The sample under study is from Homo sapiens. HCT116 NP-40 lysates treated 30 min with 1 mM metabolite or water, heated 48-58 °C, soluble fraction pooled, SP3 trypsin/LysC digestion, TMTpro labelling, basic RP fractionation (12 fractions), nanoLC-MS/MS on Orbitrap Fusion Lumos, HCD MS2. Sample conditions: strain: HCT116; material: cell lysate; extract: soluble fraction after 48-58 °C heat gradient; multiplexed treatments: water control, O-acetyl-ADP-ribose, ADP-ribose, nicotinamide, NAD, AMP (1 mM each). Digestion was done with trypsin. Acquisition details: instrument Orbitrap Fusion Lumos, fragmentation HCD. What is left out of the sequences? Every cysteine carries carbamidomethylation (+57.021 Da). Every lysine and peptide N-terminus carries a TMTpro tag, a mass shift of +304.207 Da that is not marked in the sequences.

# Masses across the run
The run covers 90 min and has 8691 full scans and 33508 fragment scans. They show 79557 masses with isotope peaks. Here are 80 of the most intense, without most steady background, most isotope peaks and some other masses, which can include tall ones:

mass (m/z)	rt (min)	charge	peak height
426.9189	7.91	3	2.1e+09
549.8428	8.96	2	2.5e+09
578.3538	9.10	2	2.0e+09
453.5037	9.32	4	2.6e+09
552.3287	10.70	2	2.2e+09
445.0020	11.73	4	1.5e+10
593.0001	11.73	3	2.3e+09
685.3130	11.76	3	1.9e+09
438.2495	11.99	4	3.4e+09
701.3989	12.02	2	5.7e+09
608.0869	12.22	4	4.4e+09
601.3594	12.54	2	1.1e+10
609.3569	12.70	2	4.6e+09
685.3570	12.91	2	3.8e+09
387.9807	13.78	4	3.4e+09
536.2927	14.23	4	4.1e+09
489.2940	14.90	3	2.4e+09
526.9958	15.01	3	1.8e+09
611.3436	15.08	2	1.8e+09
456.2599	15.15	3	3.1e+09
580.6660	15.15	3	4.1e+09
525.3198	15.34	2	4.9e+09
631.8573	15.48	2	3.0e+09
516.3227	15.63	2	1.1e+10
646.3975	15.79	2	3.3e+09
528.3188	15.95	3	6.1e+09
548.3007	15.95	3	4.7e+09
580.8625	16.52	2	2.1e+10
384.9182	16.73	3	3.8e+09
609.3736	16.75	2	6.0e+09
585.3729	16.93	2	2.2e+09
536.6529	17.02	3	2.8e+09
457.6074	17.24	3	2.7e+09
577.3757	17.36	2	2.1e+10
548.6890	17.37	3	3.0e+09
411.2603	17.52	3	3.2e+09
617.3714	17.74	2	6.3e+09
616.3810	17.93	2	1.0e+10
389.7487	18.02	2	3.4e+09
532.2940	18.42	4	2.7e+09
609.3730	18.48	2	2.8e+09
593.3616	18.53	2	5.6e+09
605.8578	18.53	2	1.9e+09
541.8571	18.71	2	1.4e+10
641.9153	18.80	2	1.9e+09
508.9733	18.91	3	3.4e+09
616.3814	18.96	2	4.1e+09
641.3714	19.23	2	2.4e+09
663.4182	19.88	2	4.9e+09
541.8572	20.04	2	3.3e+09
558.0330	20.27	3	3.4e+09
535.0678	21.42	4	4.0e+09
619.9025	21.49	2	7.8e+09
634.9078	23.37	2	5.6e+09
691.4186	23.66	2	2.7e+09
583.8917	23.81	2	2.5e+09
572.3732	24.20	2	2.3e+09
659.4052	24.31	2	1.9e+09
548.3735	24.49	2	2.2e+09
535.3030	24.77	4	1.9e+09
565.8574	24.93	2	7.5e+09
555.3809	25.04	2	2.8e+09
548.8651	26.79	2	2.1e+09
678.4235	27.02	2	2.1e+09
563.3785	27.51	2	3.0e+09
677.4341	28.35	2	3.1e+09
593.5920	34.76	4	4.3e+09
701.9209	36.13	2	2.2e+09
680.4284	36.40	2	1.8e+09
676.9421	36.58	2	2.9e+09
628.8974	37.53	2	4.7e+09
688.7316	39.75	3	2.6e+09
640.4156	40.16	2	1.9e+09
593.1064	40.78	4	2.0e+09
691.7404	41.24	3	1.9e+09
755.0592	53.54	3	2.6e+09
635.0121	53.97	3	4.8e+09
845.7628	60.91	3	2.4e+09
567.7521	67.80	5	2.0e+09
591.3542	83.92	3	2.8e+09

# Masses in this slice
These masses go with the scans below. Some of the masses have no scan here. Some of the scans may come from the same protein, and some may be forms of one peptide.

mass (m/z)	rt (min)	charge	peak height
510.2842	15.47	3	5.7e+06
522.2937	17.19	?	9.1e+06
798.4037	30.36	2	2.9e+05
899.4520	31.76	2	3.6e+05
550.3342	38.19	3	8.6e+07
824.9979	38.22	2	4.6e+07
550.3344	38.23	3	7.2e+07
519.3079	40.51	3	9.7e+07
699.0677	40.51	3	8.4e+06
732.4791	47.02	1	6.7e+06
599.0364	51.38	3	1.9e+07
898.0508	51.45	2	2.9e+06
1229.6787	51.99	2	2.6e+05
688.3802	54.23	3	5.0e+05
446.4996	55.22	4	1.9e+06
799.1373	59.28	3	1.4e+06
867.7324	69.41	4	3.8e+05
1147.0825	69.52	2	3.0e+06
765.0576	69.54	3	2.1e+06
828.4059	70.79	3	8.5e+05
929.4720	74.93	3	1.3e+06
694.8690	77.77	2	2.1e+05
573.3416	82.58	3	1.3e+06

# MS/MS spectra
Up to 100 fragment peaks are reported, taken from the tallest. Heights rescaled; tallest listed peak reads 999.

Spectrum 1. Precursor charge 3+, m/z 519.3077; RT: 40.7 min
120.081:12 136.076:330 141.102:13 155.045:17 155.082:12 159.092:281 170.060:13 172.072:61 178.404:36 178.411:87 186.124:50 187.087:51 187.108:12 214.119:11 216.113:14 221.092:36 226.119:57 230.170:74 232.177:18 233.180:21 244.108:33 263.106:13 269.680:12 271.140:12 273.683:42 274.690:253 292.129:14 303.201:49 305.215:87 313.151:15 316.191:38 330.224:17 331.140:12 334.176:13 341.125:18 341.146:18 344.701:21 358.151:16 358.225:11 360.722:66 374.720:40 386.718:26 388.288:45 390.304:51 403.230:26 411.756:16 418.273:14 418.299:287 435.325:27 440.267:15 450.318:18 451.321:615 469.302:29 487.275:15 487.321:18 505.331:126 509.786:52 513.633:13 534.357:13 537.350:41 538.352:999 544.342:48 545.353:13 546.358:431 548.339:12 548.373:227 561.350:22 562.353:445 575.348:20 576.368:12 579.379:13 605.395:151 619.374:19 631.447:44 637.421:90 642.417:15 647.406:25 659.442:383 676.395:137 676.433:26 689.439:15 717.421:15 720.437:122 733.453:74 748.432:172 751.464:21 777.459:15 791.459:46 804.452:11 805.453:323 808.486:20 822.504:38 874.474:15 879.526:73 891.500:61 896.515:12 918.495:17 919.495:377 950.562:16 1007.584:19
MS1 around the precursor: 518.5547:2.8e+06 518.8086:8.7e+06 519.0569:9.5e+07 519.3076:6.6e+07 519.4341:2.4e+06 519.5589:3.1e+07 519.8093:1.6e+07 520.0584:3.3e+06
Matched peaks: 451.321 = y1 | 538.352 = y2 | 269.680 = y2++ | 637.421 = y3 | 751.464 = y4 | 808.486 = y5 | 418.299 = b1 | 505.331 = b2 | 562.353 = b3 | 748.432 = b4 | 805.453 = b5 | 919.495 = b6 | 733.453 = y4-H2O | 791.459 = y5-NH3 | 487.321 = b2-H2O | 544.342 = b3-H2O | 390.304 = a1 | 534.357 = a3 | 720.437 = a4 | 777.459 = a5 | 891.500 = a6 | 513.633 = p-NH3+++ | 172.072 = int GN | 186.124 = int NV-CO | 187.108 = int VS | 214.119 = int NV | 216.113 = int GW-CO | 244.108 = int GW | 271.140 = int GNV | 331.140 = int SGW | 358.151 = int WGN | 159.092 = imm W | 305.215 = whole tag
Peptide call: LSGWGNVSK (confidence 99%)
From: GRB10-interacting GYF protein 2 (GIGYF2, Q6Y7W6)

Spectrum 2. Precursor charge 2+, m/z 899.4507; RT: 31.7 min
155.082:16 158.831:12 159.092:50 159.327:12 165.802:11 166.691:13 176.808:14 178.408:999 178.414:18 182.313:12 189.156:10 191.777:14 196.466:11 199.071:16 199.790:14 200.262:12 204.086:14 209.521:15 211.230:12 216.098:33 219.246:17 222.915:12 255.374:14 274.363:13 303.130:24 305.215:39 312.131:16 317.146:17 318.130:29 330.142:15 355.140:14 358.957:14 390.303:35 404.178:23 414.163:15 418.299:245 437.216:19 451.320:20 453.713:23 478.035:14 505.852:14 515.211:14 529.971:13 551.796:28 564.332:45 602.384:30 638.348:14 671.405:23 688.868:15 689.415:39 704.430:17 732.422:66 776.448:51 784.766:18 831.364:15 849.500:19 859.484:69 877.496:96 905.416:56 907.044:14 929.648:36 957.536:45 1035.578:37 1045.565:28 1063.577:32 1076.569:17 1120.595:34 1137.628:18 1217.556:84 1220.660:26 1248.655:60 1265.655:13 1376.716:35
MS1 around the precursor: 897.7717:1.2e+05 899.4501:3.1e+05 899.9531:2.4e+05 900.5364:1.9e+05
Matched peaks: 418.299 = b1 | 602.384 = b3 | 689.415 = b4 | 776.448 = b5 | 877.496 = b6 | 1063.577 = b7 | 1120.595 = b8 | 1248.655 = b9 | 1376.716 = b10 | 317.146 = y3-H2O | 318.130 = y3-NH3 | 404.178 = y4-H2O | 671.405 = b4-H2O | 859.484 = b6-H2O | 1045.565 = b7-H2O | 390.303 = a1 | 849.500 = a6 | 1035.578 = a7 | 1220.660 = a9 | 303.130 = int SNT | 312.131 = int QSN-H2O | 330.142 = int QSN | 159.092 = imm W | 305.215 = whole tag
Peptide call: LPSSSTWGQQSNTT (confidence 99%)
From: GRB10-interacting GYF protein 2 (GIGYF2, Q6Y7W6)

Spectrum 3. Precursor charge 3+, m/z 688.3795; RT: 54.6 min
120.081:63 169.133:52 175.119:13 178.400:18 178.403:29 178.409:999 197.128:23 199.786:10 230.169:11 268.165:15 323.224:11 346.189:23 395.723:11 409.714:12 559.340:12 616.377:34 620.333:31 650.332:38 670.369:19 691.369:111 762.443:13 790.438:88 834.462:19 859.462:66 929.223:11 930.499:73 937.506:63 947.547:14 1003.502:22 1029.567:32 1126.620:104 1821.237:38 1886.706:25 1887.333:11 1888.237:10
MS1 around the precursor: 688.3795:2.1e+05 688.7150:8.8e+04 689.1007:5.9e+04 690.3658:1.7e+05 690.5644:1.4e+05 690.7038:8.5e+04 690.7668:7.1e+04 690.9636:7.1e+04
Matched peaks: 175.119 = y1 | 616.377 = y5 | 859.462 = y8 | 930.499 = y9 | 1029.567 = y10 | 1126.620 = y11 | 620.333 = b4 | 691.369 = b5 | 790.438 = b6 | 937.506 = b7 | 762.443 = a6 | 268.165 = int PVA | 120.081 = imm F
Peptide call: NGSGAVFPVAGADVQTLR (confidence 99%)
From: Sulfhydryl oxidase 1 (QSOX1, O00391)

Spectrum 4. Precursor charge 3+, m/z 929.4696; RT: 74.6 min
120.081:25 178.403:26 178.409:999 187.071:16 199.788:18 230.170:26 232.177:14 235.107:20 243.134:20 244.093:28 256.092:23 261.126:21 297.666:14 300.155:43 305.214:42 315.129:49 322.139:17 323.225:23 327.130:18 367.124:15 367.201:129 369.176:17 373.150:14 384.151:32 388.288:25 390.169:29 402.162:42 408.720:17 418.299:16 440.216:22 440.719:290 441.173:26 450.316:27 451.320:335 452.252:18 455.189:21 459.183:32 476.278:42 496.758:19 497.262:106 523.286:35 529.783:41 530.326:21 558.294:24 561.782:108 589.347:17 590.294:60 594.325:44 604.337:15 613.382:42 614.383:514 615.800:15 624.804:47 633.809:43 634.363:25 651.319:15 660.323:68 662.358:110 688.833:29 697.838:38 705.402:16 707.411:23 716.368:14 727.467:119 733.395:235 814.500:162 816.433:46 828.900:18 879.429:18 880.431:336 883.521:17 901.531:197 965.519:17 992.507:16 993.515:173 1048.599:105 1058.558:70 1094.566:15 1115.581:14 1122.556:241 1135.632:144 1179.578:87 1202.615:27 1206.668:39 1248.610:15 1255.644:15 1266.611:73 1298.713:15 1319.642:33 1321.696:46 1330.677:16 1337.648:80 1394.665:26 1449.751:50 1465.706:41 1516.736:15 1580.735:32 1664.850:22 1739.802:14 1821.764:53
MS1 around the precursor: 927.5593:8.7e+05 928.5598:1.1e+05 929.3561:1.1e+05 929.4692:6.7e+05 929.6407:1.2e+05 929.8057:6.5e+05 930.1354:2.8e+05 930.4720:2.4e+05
Matched peaks: 451.320 = y1 | 614.383 = y2 | 727.467 = y3 | 814.500 = y4 | 901.531 = y5 | 1048.599 = y6 | 1135.632 = y7 | 1206.668 = y8 | 1321.696 = y9 | 1449.751 = y11 | 1664.850 = y14 | 476.278 = b2 | 662.358 = b3 | 733.395 = b4 | 880.431 = b5 | 993.515 = b6 | 1122.556 = b7 | 1179.578 = b8 | 1266.611 = b9 | 1337.648 = b10 | 1394.665 = b11 | 1465.706 = b12 | 1580.735 = b13 | 883.521 = y5-H2O | 716.368 = b4-NH3 | 816.433 = b5-CH4SO | 1058.558 = b7-CH4SO | 1115.581 = b8-CH4SO | 1202.615 = b9-CH4SO | 1248.610 = b9-H2O | 1319.642 = b10-H2O | 1330.677 = b11-CH4SO | 1516.736 = b13-CH4SO | 634.363 = a3 | 705.402 = a4 | 965.519 = a6 | 1094.566 = a7 | 187.071 = int EG | 235.107 = int SF | 243.134 = int LE | 244.093 = int GAD | 261.126 = int M[Oxidation]L | 300.155 = int LEG | 315.129 = int AGAD | 322.139 = int SFS | 390.169 = int M[Oxidation]LE | 120.081 = imm F | 305.214 = whole tag
Peptide call: GNWAM[Oxidation]LEGSAGADASFSSLYK (confidence 99%)
From: tRNA (guanine-N(7)-)-methyltransferase non-catalytic subunit WDR4 (WDR4, P57081)

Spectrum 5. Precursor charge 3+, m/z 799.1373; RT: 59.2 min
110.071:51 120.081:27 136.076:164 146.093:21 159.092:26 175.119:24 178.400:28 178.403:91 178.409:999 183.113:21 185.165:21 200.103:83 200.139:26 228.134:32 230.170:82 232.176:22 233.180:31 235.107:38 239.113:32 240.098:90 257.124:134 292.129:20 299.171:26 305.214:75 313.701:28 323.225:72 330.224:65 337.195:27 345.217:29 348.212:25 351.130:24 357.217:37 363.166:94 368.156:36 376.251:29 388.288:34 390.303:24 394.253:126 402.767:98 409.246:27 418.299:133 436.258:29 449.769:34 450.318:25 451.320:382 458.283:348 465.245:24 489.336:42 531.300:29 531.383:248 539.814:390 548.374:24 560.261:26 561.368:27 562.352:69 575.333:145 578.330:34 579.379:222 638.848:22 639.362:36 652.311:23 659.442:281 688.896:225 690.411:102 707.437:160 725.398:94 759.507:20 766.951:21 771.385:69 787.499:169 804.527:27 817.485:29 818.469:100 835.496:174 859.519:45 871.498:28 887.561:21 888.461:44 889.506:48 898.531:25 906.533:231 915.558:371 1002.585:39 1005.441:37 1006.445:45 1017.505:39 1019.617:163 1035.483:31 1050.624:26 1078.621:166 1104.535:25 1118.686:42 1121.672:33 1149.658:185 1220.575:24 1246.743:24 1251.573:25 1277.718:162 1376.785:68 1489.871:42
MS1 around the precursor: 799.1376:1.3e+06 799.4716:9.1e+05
Matched peaks: 451.320 = y1 | 579.379 = y2 | 707.437 = y3 | 835.496 = y4 | 906.533 = y5 | 1019.617 = y6 | 1118.686 = y7 | 1246.743 = y8 | 418.299 = b1 | 531.383 = b2 | 659.442 = b3 | 787.499 = b4 | 915.558 = b5 | 1078.621 = b6 | 1149.658 = b7 | 1277.718 = b8 | 1376.785 = b9 | 1489.871 = b10 | 561.368 = y2-H2O | 562.352 = y2-NH3 | 690.411 = y3-NH3 | 817.485 = y4-H2O | 818.469 = y4-NH3 | 889.506 = y5-NH3 | 1002.585 = y6-NH3 | 898.531 = b5-NH3 | 390.303 = a1 | 759.507 = a4 | 887.561 = a5 | 1050.624 = a6 | 200.103 = int AQ | 200.139 = int QV-CO | 228.134 = int QV | 235.107 = int YA | 257.124 = int QQ | 292.129 = int QY | 299.171 = int AQV | 363.166 = int QYA | 136.076 = imm Y | 305.214 = whole tag
Peptide call: LIQQQYAQVLAQQQK (confidence 99%)
From: GRB10-interacting GYF protein 2 (GIGYF2, Q6Y7W6)

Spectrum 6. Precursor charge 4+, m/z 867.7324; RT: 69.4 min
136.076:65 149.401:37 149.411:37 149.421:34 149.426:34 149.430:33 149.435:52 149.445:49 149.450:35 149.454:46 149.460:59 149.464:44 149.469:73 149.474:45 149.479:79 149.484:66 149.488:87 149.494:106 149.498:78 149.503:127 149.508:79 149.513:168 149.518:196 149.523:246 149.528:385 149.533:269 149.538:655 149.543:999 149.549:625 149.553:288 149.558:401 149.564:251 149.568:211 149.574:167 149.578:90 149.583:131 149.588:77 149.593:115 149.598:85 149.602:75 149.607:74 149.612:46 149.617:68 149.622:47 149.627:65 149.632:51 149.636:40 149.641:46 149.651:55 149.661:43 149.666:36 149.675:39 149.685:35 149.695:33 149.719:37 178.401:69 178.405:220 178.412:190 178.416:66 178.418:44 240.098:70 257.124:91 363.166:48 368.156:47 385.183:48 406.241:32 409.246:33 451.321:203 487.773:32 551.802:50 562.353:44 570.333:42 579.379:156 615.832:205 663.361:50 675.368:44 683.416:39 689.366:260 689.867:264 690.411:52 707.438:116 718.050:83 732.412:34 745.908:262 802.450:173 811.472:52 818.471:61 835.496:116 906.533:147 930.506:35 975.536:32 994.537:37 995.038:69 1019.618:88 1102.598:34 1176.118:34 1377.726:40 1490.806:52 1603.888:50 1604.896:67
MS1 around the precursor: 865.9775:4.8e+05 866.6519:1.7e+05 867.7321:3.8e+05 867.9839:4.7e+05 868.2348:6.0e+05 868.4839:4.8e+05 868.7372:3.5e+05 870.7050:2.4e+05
Relative to scan 5, the neutral mass is about 1072.51 Da heavier. The peaks in common include scan 5's y1, y2, y3, y4, y5 and y6. Moved by the same mass: that scan's b1 to 1490.806 (b9 here), b2 to 1603.888 (b10 here).
Matched peaks: 451.321 = y1 | 579.379 = y2 | 707.438 = y3 | 835.496 = y4 | 906.533 = y5 | 1019.618 = y6 | 570.333 = b2 | 683.416 = b3 | 811.472 = b4 | 406.241 = b4++ | 487.773 = b5++ | 1102.598 = b6 | 551.802 = b6++ | 615.832 = b7++ | 1377.726 = b8 | 689.366 = b8++ | 1490.806 = b9 | 745.908 = b9++ | 1603.888 = b10 | 802.450 = b10++ | 930.506 = b12++ | 994.537 = b13++ | 562.353 = y2-NH3 | 690.411 = y3-NH3 | 818.471 = y4-NH3 | 732.412 = y10-NH3++ | 363.166 = int QYA | 385.183 = int QQQ | 136.076 = imm Y | 689.867 = b8++ 13C | 995.038 = b13++ 13C | 1604.896 = b10 13C
Peptide call: QHLQYQQFLIQQQYAQVLAQQQK (confidence 99%)
From: GRB10-interacting GYF protein 2 (GIGYF2, Q6Y7W6)

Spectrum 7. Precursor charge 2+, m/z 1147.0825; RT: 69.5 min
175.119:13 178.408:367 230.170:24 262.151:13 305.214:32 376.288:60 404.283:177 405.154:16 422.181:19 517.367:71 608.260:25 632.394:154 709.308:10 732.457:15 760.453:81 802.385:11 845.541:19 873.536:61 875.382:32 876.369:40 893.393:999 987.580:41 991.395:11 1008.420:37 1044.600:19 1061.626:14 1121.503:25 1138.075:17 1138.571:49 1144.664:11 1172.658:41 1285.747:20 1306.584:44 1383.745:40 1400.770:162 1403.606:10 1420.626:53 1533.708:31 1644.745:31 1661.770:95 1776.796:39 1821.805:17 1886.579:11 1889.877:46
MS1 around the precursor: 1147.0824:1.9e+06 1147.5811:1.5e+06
Matched peaks: 175.119 = y1 | 262.151 = y2 | 422.181 = y3 | 608.260 = y4 | 709.308 = y5 | 893.393 = y7 | 1008.420 = y8 | 1121.503 = y9 | 1306.584 = y11 | 1420.626 = y12 | 1533.708 = y13 | 1661.770 = y14 | 1776.796 = y15 | 1889.877 = y16 | 404.283 = b1 | 517.367 = b2 | 632.394 = b3 | 760.453 = b4 | 873.536 = b5 | 987.580 = b6 | 1044.600 = b7 | 1172.658 = b8 | 1285.747 = b9 | 1400.770 = b10 | 405.154 = y3-NH3 | 875.382 = y7-H2O | 876.369 = y7-NH3 | 991.395 = y8-NH3 | 1403.606 = y12-NH3 | 1644.745 = y14-NH3 | 1383.745 = b10-NH3 | 376.288 = a1 | 732.457 = a4 | 845.541 = a5 | 1144.664 = a8 | 1138.075 = p-H2O++ | 1138.571 = p-NH3++ | 305.214 = whole tag
Peptide call: VIDQLNGQLDPSTWCSR (confidence 99%)
From: Pleckstrin homology domain-containing family M member 2 (PLEKHM2, Q8IWE5)

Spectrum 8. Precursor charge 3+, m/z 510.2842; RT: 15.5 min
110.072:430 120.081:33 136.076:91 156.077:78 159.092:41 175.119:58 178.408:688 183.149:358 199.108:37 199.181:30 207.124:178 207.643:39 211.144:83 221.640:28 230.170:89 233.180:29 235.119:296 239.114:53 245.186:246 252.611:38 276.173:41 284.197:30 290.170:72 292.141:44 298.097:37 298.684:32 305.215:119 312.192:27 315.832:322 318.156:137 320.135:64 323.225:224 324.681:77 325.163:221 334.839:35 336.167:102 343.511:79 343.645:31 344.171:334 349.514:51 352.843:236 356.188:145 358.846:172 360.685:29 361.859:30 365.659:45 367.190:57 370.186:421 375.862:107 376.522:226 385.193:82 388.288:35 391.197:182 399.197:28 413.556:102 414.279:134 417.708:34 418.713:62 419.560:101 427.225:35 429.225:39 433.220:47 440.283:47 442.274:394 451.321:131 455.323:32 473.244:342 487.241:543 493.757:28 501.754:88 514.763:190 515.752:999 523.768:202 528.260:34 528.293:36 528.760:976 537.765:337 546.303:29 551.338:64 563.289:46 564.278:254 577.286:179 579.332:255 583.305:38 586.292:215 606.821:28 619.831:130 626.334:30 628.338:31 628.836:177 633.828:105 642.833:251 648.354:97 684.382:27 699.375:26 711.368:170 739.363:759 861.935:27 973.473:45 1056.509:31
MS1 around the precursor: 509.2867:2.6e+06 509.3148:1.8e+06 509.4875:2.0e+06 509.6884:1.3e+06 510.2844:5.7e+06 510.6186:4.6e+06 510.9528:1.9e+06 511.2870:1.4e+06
Matched peaks: 245.186 = y2 | 455.323 = y4 | 442.274 = b1 | 221.640 = b1++ | 579.332 = b2 | 290.170 = b2++ | 739.363 = b3 | 370.186 = b3++ | 418.713 = b4++ | 973.473 = b5 | 487.241 = b5++ | 537.765 = b6++ | 586.292 = b7++ | 642.833 = b8++ | 699.375 = b9++ | 1056.509 = b6-H2O | 528.760 = b6-H2O++ | 577.286 = b7-H2O++ | 633.828 = b8-H2O++ | 414.279 = a1 | 551.338 = a2 | 711.368 = a3 | 312.192 = int TPI | 318.156 = int PHT-H2O | 336.167 = int PHT | 433.220 = int PHTP | 546.303 = int PHTPI | 110.072 = imm H | 305.215 = whole tag
Peptide call: HHCPHTPILL (confidence 99%)
From: Ras-related C3 botulinum toxin substrate 3 (RAC3, P60763)

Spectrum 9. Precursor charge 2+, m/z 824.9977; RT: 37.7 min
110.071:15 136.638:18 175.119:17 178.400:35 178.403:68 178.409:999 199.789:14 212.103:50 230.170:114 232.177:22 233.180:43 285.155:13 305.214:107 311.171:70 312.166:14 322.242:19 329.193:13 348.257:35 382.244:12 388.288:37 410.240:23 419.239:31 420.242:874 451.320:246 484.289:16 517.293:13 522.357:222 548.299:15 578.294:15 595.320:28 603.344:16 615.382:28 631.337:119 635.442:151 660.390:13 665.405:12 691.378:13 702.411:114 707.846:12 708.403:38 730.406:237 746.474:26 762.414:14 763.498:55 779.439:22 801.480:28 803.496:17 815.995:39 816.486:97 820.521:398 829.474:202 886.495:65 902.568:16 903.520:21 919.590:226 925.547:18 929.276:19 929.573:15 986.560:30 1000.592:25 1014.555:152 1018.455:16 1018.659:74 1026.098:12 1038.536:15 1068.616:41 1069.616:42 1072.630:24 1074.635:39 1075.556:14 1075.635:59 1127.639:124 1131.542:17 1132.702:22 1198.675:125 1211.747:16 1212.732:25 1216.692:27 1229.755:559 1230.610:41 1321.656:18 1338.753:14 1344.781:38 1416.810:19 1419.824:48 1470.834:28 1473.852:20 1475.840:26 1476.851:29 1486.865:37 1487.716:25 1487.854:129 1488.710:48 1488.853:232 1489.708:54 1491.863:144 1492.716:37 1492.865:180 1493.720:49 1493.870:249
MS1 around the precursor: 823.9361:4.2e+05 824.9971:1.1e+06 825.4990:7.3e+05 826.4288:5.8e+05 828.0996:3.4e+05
Matched peaks: 451.320 = y1 | 522.357 = y2 | 635.442 = y3 | 763.498 = y4 | 820.521 = y5 | 919.590 = y6 | 1018.659 = y7 | 1132.702 = y8 | 1229.755 = y9 | 615.382 = y9++ | 420.242 = b1 | 517.293 = b2 | 631.337 = b3 | 730.406 = b4 | 829.474 = b5 | 886.495 = b6 | 1014.555 = b7 | 1127.639 = b8 | 1198.675 = b9 | 746.474 = y4-NH3 | 803.496 = y5-NH3 | 902.568 = y6-NH3 | 1212.732 = y9-NH3 | 603.344 = a3 | 702.411 = a4 | 801.480 = a5 | 986.560 = a7 | 815.995 = p-H2O++ | 816.486 = p-NH3++ | 212.103 = int PN | 285.155 = int VGQ | 311.171 = int PNV | 410.240 = int PNVV | 595.320 = int PNVVGQ | 305.214 = whole tag
Peptide call: DPNVVGQLAK (confidence 99%)
From: Succinate--CoA ligase [GDP-forming] subunit beta, mitochondrial (SUCLG2, Q96I99)

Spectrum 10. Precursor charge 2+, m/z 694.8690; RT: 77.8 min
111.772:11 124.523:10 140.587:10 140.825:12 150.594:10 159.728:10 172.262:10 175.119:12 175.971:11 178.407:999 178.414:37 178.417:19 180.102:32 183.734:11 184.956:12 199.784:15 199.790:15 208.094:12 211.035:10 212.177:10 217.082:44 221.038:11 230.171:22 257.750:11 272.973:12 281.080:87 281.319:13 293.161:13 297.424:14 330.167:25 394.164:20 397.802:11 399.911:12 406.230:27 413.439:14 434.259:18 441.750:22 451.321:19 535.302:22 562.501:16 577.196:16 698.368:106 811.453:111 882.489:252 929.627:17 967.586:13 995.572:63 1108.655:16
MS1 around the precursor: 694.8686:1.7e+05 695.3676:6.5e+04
Matched peaks: 281.080 = y2 | 394.164 = y3 | 434.259 = b1 | 535.302 = b2 | 698.368 = b3 | 811.453 = b4 | 882.489 = b5 | 995.572 = b6 | 1108.655 = b7 | 217.082 = y2-CH4SO | 330.167 = y3-CH4SO
Peptide call: ETYLAILM[Oxidation]D (confidence 99%)
From: Succinate--CoA ligase [GDP-forming] subunit beta, mitochondrial (SUCLG2, Q96I99)

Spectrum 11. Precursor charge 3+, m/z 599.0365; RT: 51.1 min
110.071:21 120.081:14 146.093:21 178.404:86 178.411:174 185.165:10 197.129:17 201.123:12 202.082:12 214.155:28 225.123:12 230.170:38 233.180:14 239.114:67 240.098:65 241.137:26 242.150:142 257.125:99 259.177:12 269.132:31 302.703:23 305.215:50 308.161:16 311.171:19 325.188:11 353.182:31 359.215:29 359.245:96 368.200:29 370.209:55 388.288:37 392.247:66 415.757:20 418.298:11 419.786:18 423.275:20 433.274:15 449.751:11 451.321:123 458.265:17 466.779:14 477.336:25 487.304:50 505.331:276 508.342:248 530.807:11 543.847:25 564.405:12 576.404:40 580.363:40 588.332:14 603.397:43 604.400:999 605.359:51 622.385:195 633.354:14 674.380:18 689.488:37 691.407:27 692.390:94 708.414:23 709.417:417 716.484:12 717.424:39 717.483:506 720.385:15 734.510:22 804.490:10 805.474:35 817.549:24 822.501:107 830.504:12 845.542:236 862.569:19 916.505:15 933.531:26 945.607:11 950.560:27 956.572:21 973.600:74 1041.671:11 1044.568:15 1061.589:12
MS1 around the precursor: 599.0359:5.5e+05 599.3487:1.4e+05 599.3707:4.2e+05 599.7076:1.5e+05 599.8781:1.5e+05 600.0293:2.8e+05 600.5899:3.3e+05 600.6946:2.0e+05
Matched peaks: 451.321 = y1 | 508.342 = y2 | 622.385 = y3 | 709.417 = y4 | 822.501 = y5 | 950.560 = y6 | 392.247 = b1 | 505.331 = b2 | 604.400 = b3 | 717.483 = b4 | 845.542 = b5 | 973.600 = b6 | 605.359 = y3-NH3 | 691.407 = y4-H2O | 692.390 = y4-NH3 | 804.490 = y5-H2O | 805.474 = y5-NH3 | 933.531 = y6-NH3 | 466.779 = y6-H2O++ | 1061.589 = y7-NH3 | 530.807 = y7-H2O++ | 956.572 = b6-NH3 | 477.336 = a2 | 576.404 = a3 | 689.488 = a4 | 817.549 = a5 | 945.607 = a6 | 201.123 = int LS | 202.082 = int SN | 214.155 = int IQ-CO | 242.150 = int IQ | 257.125 = int QQ | 370.209 = int IQQ | 305.215 = whole tag
Peptide call: SIVIQQLSNGK (confidence 99%)
From: Dolichyl-diphosphooligosaccharide--protein glycosyltransferase 48 kDa subunit (DDOST, P39656)

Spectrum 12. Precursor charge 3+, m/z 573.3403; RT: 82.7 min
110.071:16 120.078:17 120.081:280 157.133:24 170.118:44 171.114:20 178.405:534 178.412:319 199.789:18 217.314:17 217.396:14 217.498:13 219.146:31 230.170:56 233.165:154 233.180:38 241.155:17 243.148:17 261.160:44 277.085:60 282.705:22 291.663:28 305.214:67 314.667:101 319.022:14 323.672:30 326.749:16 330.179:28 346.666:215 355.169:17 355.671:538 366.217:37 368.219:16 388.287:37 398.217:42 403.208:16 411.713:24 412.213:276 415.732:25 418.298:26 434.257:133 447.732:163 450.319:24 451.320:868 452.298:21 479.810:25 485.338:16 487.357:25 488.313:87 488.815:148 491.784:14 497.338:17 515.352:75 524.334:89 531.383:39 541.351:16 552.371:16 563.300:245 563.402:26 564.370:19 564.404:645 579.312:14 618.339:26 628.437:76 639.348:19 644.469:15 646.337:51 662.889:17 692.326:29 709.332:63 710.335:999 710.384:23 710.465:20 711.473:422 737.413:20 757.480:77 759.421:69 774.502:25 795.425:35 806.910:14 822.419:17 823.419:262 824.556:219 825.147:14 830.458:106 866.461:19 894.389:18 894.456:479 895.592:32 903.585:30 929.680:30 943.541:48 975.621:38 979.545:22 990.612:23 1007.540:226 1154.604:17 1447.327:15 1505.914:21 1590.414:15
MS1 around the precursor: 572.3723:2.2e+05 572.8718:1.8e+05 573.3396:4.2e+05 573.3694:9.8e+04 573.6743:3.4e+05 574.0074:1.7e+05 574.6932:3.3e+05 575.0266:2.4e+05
Matched peaks: 451.320 = y1 | 564.404 = y2 | 282.705 = y2++ | 711.473 = y3 | 824.556 = y4 | 895.592 = y5 | 434.257 = b1 | 563.300 = b2 | 710.335 = b3 | 823.419 = b4 | 894.456 = b5 | 1007.540 = b6 | 1154.604 = b7 | 646.337 = b3-CH4SO | 692.326 = b3-H2O | 759.421 = b4-CH4SO | 830.458 = b5-CH4SO | 943.541 = b6-CH4SO | 795.425 = a4 | 866.461 = a5 | 979.545 = a6 | 233.165 = int LF-CO | 261.160 = int LF | 277.085 = int EM[Oxidation] | 120.081 = imm F | 305.214 = whole tag
Peptide call: EEM[Oxidation]LALFLK (confidence 99%)
From: GRB10-interacting GYF protein 2 (GIGYF2, Q6Y7W6)

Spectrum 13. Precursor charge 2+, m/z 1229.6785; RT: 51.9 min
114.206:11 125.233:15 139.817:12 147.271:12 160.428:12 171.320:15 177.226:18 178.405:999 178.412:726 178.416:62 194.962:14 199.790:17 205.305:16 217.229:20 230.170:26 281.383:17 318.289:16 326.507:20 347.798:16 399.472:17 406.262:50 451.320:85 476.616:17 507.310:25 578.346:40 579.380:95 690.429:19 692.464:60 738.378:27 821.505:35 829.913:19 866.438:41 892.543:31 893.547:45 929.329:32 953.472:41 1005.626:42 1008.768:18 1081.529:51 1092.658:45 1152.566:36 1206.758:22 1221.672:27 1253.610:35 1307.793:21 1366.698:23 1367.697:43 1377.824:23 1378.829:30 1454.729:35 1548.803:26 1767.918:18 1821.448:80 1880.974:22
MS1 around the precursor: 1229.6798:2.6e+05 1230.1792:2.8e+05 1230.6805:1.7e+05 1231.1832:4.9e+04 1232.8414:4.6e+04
Matched peaks: 451.320 = y1 | 579.380 = y2 | 692.464 = y3 | 821.505 = y4 | 892.543 = y5 | 1005.626 = y6 | 1092.658 = y7 | 1377.824 = y10 | 406.262 = b1 | 507.310 = b2 | 578.346 = b3 | 738.378 = b4 | 866.438 = b5 | 953.472 = b6 | 1081.529 = b7 | 1152.566 = b8 | 1253.610 = b9 | 1366.698 = b10 | 1548.803 = b12-H2O | 1378.829 = y10 13C
Peptide call: TTACQSQATLSLAEIQK (confidence 99%)
From: GRB10-interacting GYF protein 2 (GIGYF2, Q6Y7W6)

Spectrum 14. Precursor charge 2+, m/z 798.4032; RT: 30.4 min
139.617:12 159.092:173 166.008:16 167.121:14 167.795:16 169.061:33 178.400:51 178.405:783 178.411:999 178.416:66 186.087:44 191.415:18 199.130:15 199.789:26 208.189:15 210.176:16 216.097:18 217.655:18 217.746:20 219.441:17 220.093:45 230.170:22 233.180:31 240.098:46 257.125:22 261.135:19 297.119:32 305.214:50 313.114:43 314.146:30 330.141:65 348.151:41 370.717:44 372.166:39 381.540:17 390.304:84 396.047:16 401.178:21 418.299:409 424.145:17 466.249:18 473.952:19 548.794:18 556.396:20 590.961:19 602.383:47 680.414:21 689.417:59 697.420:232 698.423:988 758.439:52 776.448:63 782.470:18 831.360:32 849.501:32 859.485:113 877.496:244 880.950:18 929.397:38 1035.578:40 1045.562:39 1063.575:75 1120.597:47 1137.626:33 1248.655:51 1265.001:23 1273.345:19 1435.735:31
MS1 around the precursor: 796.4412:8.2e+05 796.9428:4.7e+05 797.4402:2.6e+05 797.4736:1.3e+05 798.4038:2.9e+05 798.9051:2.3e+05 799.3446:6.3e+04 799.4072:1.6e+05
Compared with scan 2, the neutral mass is about 202.10 Da lighter. The peaks in common include that scan's b1, b3, b4, b5, b6, b7, b8 and b9.
Matched peaks: 220.093 = y2 | 348.151 = y3 | 418.299 = b1 | 602.383 = b3 | 689.417 = b4 | 776.448 = b5 | 877.496 = b6 | 1063.575 = b7 | 1120.597 = b8 | 1248.655 = b9 | 330.141 = y3-H2O | 758.439 = b5-H2O | 859.485 = b6-H2O | 1045.562 = b7-H2O | 390.304 = a1 | 849.501 = a6 | 1035.578 = a7 | 314.146 = int GQQ | 372.166 = int WGQ | 401.178 = int GQQS | 159.092 = imm W | 305.214 = whole tag
Peptide call: LPSSSTWGQQSN (confidence 99%)
From: GRB10-interacting GYF protein 2 (GIGYF2, Q6Y7W6)

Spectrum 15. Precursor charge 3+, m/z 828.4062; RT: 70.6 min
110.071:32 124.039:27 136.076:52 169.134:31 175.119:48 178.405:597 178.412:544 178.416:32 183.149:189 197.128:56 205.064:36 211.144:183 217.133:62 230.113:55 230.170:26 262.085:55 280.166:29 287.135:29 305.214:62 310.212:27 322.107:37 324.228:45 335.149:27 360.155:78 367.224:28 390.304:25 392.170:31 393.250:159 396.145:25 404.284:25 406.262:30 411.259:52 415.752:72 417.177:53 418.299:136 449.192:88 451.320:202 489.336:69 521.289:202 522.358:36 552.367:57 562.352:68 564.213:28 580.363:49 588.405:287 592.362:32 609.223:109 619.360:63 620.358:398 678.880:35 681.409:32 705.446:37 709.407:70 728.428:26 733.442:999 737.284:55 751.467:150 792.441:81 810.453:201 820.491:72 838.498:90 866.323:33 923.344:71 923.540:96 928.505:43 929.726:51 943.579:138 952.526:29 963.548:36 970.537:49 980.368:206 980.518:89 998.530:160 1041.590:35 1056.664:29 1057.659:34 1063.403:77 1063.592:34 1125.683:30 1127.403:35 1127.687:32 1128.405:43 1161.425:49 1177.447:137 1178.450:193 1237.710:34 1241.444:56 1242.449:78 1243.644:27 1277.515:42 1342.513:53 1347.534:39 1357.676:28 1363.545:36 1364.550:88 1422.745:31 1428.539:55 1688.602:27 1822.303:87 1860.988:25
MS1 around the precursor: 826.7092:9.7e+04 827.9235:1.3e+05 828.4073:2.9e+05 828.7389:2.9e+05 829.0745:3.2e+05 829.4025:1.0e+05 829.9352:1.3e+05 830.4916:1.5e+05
Matched peaks: 175.119 = y1 | 335.149 = y2 | 392.170 = y3 | 449.192 = y4 | 609.223 = y5 | 737.284 = y6 | 866.323 = y7 | 923.344 = y8 | 980.368 = y9 | 1127.403 = y10 | 1241.444 = y11 | 406.262 = b1 | 521.289 = b2 | 620.358 = b3 | 733.442 = b4 | 943.579 = b6 | 1056.664 = b7 | 1063.403 = y10-CH4SO | 1177.447 = y11-CH4SO | 1363.545 = y13-CH4SO | 1125.683 = b8-H2O | 592.362 = a3 | 705.446 = a4 | 262.085 = int M[Oxidation]GG | 310.212 = int VIP | 324.228 = int IPL | 411.259 = int PLLS | 305.214 = whole tag | 1057.659 = b7 13C | 1128.405 = y10 13C | 1178.450 = y11-CH4SO 13C | 1242.449 = y11 13C
Peptide call: TDVIPLLSVNM[Oxidation]GGEQCGGCR (confidence 99%)
From: Pleckstrin homology domain-containing family M member 2 (PLEKHM2, Q8IWE5)

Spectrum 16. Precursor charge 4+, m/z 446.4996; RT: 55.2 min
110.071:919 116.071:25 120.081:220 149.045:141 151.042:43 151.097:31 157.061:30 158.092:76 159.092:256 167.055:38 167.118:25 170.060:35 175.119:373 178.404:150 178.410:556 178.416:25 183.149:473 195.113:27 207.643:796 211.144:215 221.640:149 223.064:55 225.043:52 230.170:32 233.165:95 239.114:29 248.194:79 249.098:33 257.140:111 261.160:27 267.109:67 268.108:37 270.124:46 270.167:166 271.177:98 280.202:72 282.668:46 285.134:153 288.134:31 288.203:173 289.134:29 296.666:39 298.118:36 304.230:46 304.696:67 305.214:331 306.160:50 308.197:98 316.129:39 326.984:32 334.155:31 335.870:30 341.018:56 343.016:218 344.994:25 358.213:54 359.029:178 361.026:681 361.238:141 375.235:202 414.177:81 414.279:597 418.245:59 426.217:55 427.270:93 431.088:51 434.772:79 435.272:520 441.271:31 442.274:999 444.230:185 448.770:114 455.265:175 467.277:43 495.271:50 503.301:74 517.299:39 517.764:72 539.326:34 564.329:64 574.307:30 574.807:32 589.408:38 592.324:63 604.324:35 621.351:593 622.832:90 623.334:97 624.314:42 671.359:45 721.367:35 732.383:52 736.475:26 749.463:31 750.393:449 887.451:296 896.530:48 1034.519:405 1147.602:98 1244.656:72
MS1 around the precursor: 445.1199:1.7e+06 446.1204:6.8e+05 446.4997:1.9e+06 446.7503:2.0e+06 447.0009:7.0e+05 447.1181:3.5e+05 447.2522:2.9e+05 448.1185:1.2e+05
Matched peaks: 175.119 = y1 | 288.203 = y2 | 435.272 = y3 | 621.351 = y4 | 750.393 = y5 | 887.451 = y6 | 444.230 = y6++ | 1034.519 = y7 | 517.764 = y7++ | 1147.602 = y8 | 574.307 = y8++ | 1244.656 = y9 | 622.832 = y9++ | 671.359 = y10++ | 442.274 = b1 | 221.640 = b1++ | 539.326 = b2 | 270.167 = b2++ | 749.463 = b4 | 375.235 = b4++ | 896.530 = b5 | 448.770 = b5++ | 517.299 = b6++ | 158.092 = y1-NH3 | 271.177 = y2-NH3 | 418.245 = y3-NH3 | 604.324 = y4-NH3 | 732.383 = y5-H2O | 261.160 = b2-H2O++ | 414.279 = a1 | 167.118 = int PP-CO | 183.149 = int PI-CO | 195.113 = int PP | 211.144 = int PI | 239.114 = int HE-CO | 249.098 = int HE-H2O | 257.140 = int FH-CO | 267.109 = int HE | 285.134 = int FH | 288.134 = int EW-CO | 298.118 = int EW-H2O | 306.160 = int WF-CO | 308.197 = int PPI | 316.129 = int EW | 334.155 = int WF | 358.213 = int PIF | 414.177 = int FHE | 455.265 = int PPIF | 495.271 = int PIFH | 592.324 = int PPIFH | 624.314 = int PIFHE | 721.367 = int PPIFHE | 110.071 = imm H | 120.081 = imm F | 159.092 = imm W | 305.214 = whole tag | 574.807 = y8++ 13C | 623.334 = y9++ 13C
Peptide call: HPPIFHEWFLR (confidence 99%)
From: Serine/threonine-protein kinase ATR (ATR, Q13535)

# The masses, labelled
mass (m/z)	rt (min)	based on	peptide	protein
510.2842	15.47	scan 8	HHCPHTPILL	RAC3
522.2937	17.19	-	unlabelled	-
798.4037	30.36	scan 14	LPSSSTWGQQSN	GIGYF2
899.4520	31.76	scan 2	LPSSSTWGQQSNTT	GIGYF2
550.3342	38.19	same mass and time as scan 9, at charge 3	DPNVVGQLAK	SUCLG2
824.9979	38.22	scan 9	DPNVVGQLAK	SUCLG2
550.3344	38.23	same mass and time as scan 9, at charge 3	DPNVVGQLAK	SUCLG2
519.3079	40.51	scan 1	LSGWGNVSK	GIGYF2
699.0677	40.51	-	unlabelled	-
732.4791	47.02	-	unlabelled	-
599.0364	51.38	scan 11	SIVIQQLSNGK	DDOST
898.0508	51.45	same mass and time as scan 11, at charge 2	SIVIQQLSNGK	DDOST
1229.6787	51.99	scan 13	TTACQSQATLSLAEIQK	GIGYF2
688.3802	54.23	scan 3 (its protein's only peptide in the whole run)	NGSGAVFPVAGADVQTLR	QSOX1 (rests on one peptide)
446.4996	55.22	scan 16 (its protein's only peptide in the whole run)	HPPIFHEWFLR	ATR (rests on one peptide)
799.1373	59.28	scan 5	LIQQQYAQVLAQQQK	GIGYF2
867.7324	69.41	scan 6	QHLQYQQFLIQQQYAQVLAQQQK	GIGYF2
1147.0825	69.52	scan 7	VIDQLNGQLDPSTWCSR	PLEKHM2
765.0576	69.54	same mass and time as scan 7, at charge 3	VIDQLNGQLDPSTWCSR	PLEKHM2
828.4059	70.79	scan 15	TDVIPLLSVNM[Oxidation]GGEQCGGCR	PLEKHM2
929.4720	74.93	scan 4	GNWAM[Oxidation]LEGSAGADASFSSLYK	WDR4
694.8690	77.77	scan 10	ETYLAILM[Oxidation]D	SUCLG2
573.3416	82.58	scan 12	EEM[Oxidation]LALFLK	GIGYF2

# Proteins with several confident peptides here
- Scans 1, 2, 5, 6, 12, 13 and 14: 7 peptides of GRB10-interacting GYF protein 2 (GIGYF2, Q6Y7W6). These scans cover residues 46-54, 623-645, 923-951 and 986-994 of its 1299 residues.
- Scans 7 and 15: 2 peptides of Pleckstrin homology domain-containing family M member 2 (PLEKHM2, Q8IWE5). These scans cover residues 413-429 and 811-830 of its 1019 residues.
- Scans 9 and 10: 2 peptides of Succinate--CoA ligase [GDP-forming] subunit beta, mitochondrial (SUCLG2, Q96I99). These scans cover residues 109-118 and 151-159 of its 432 residues.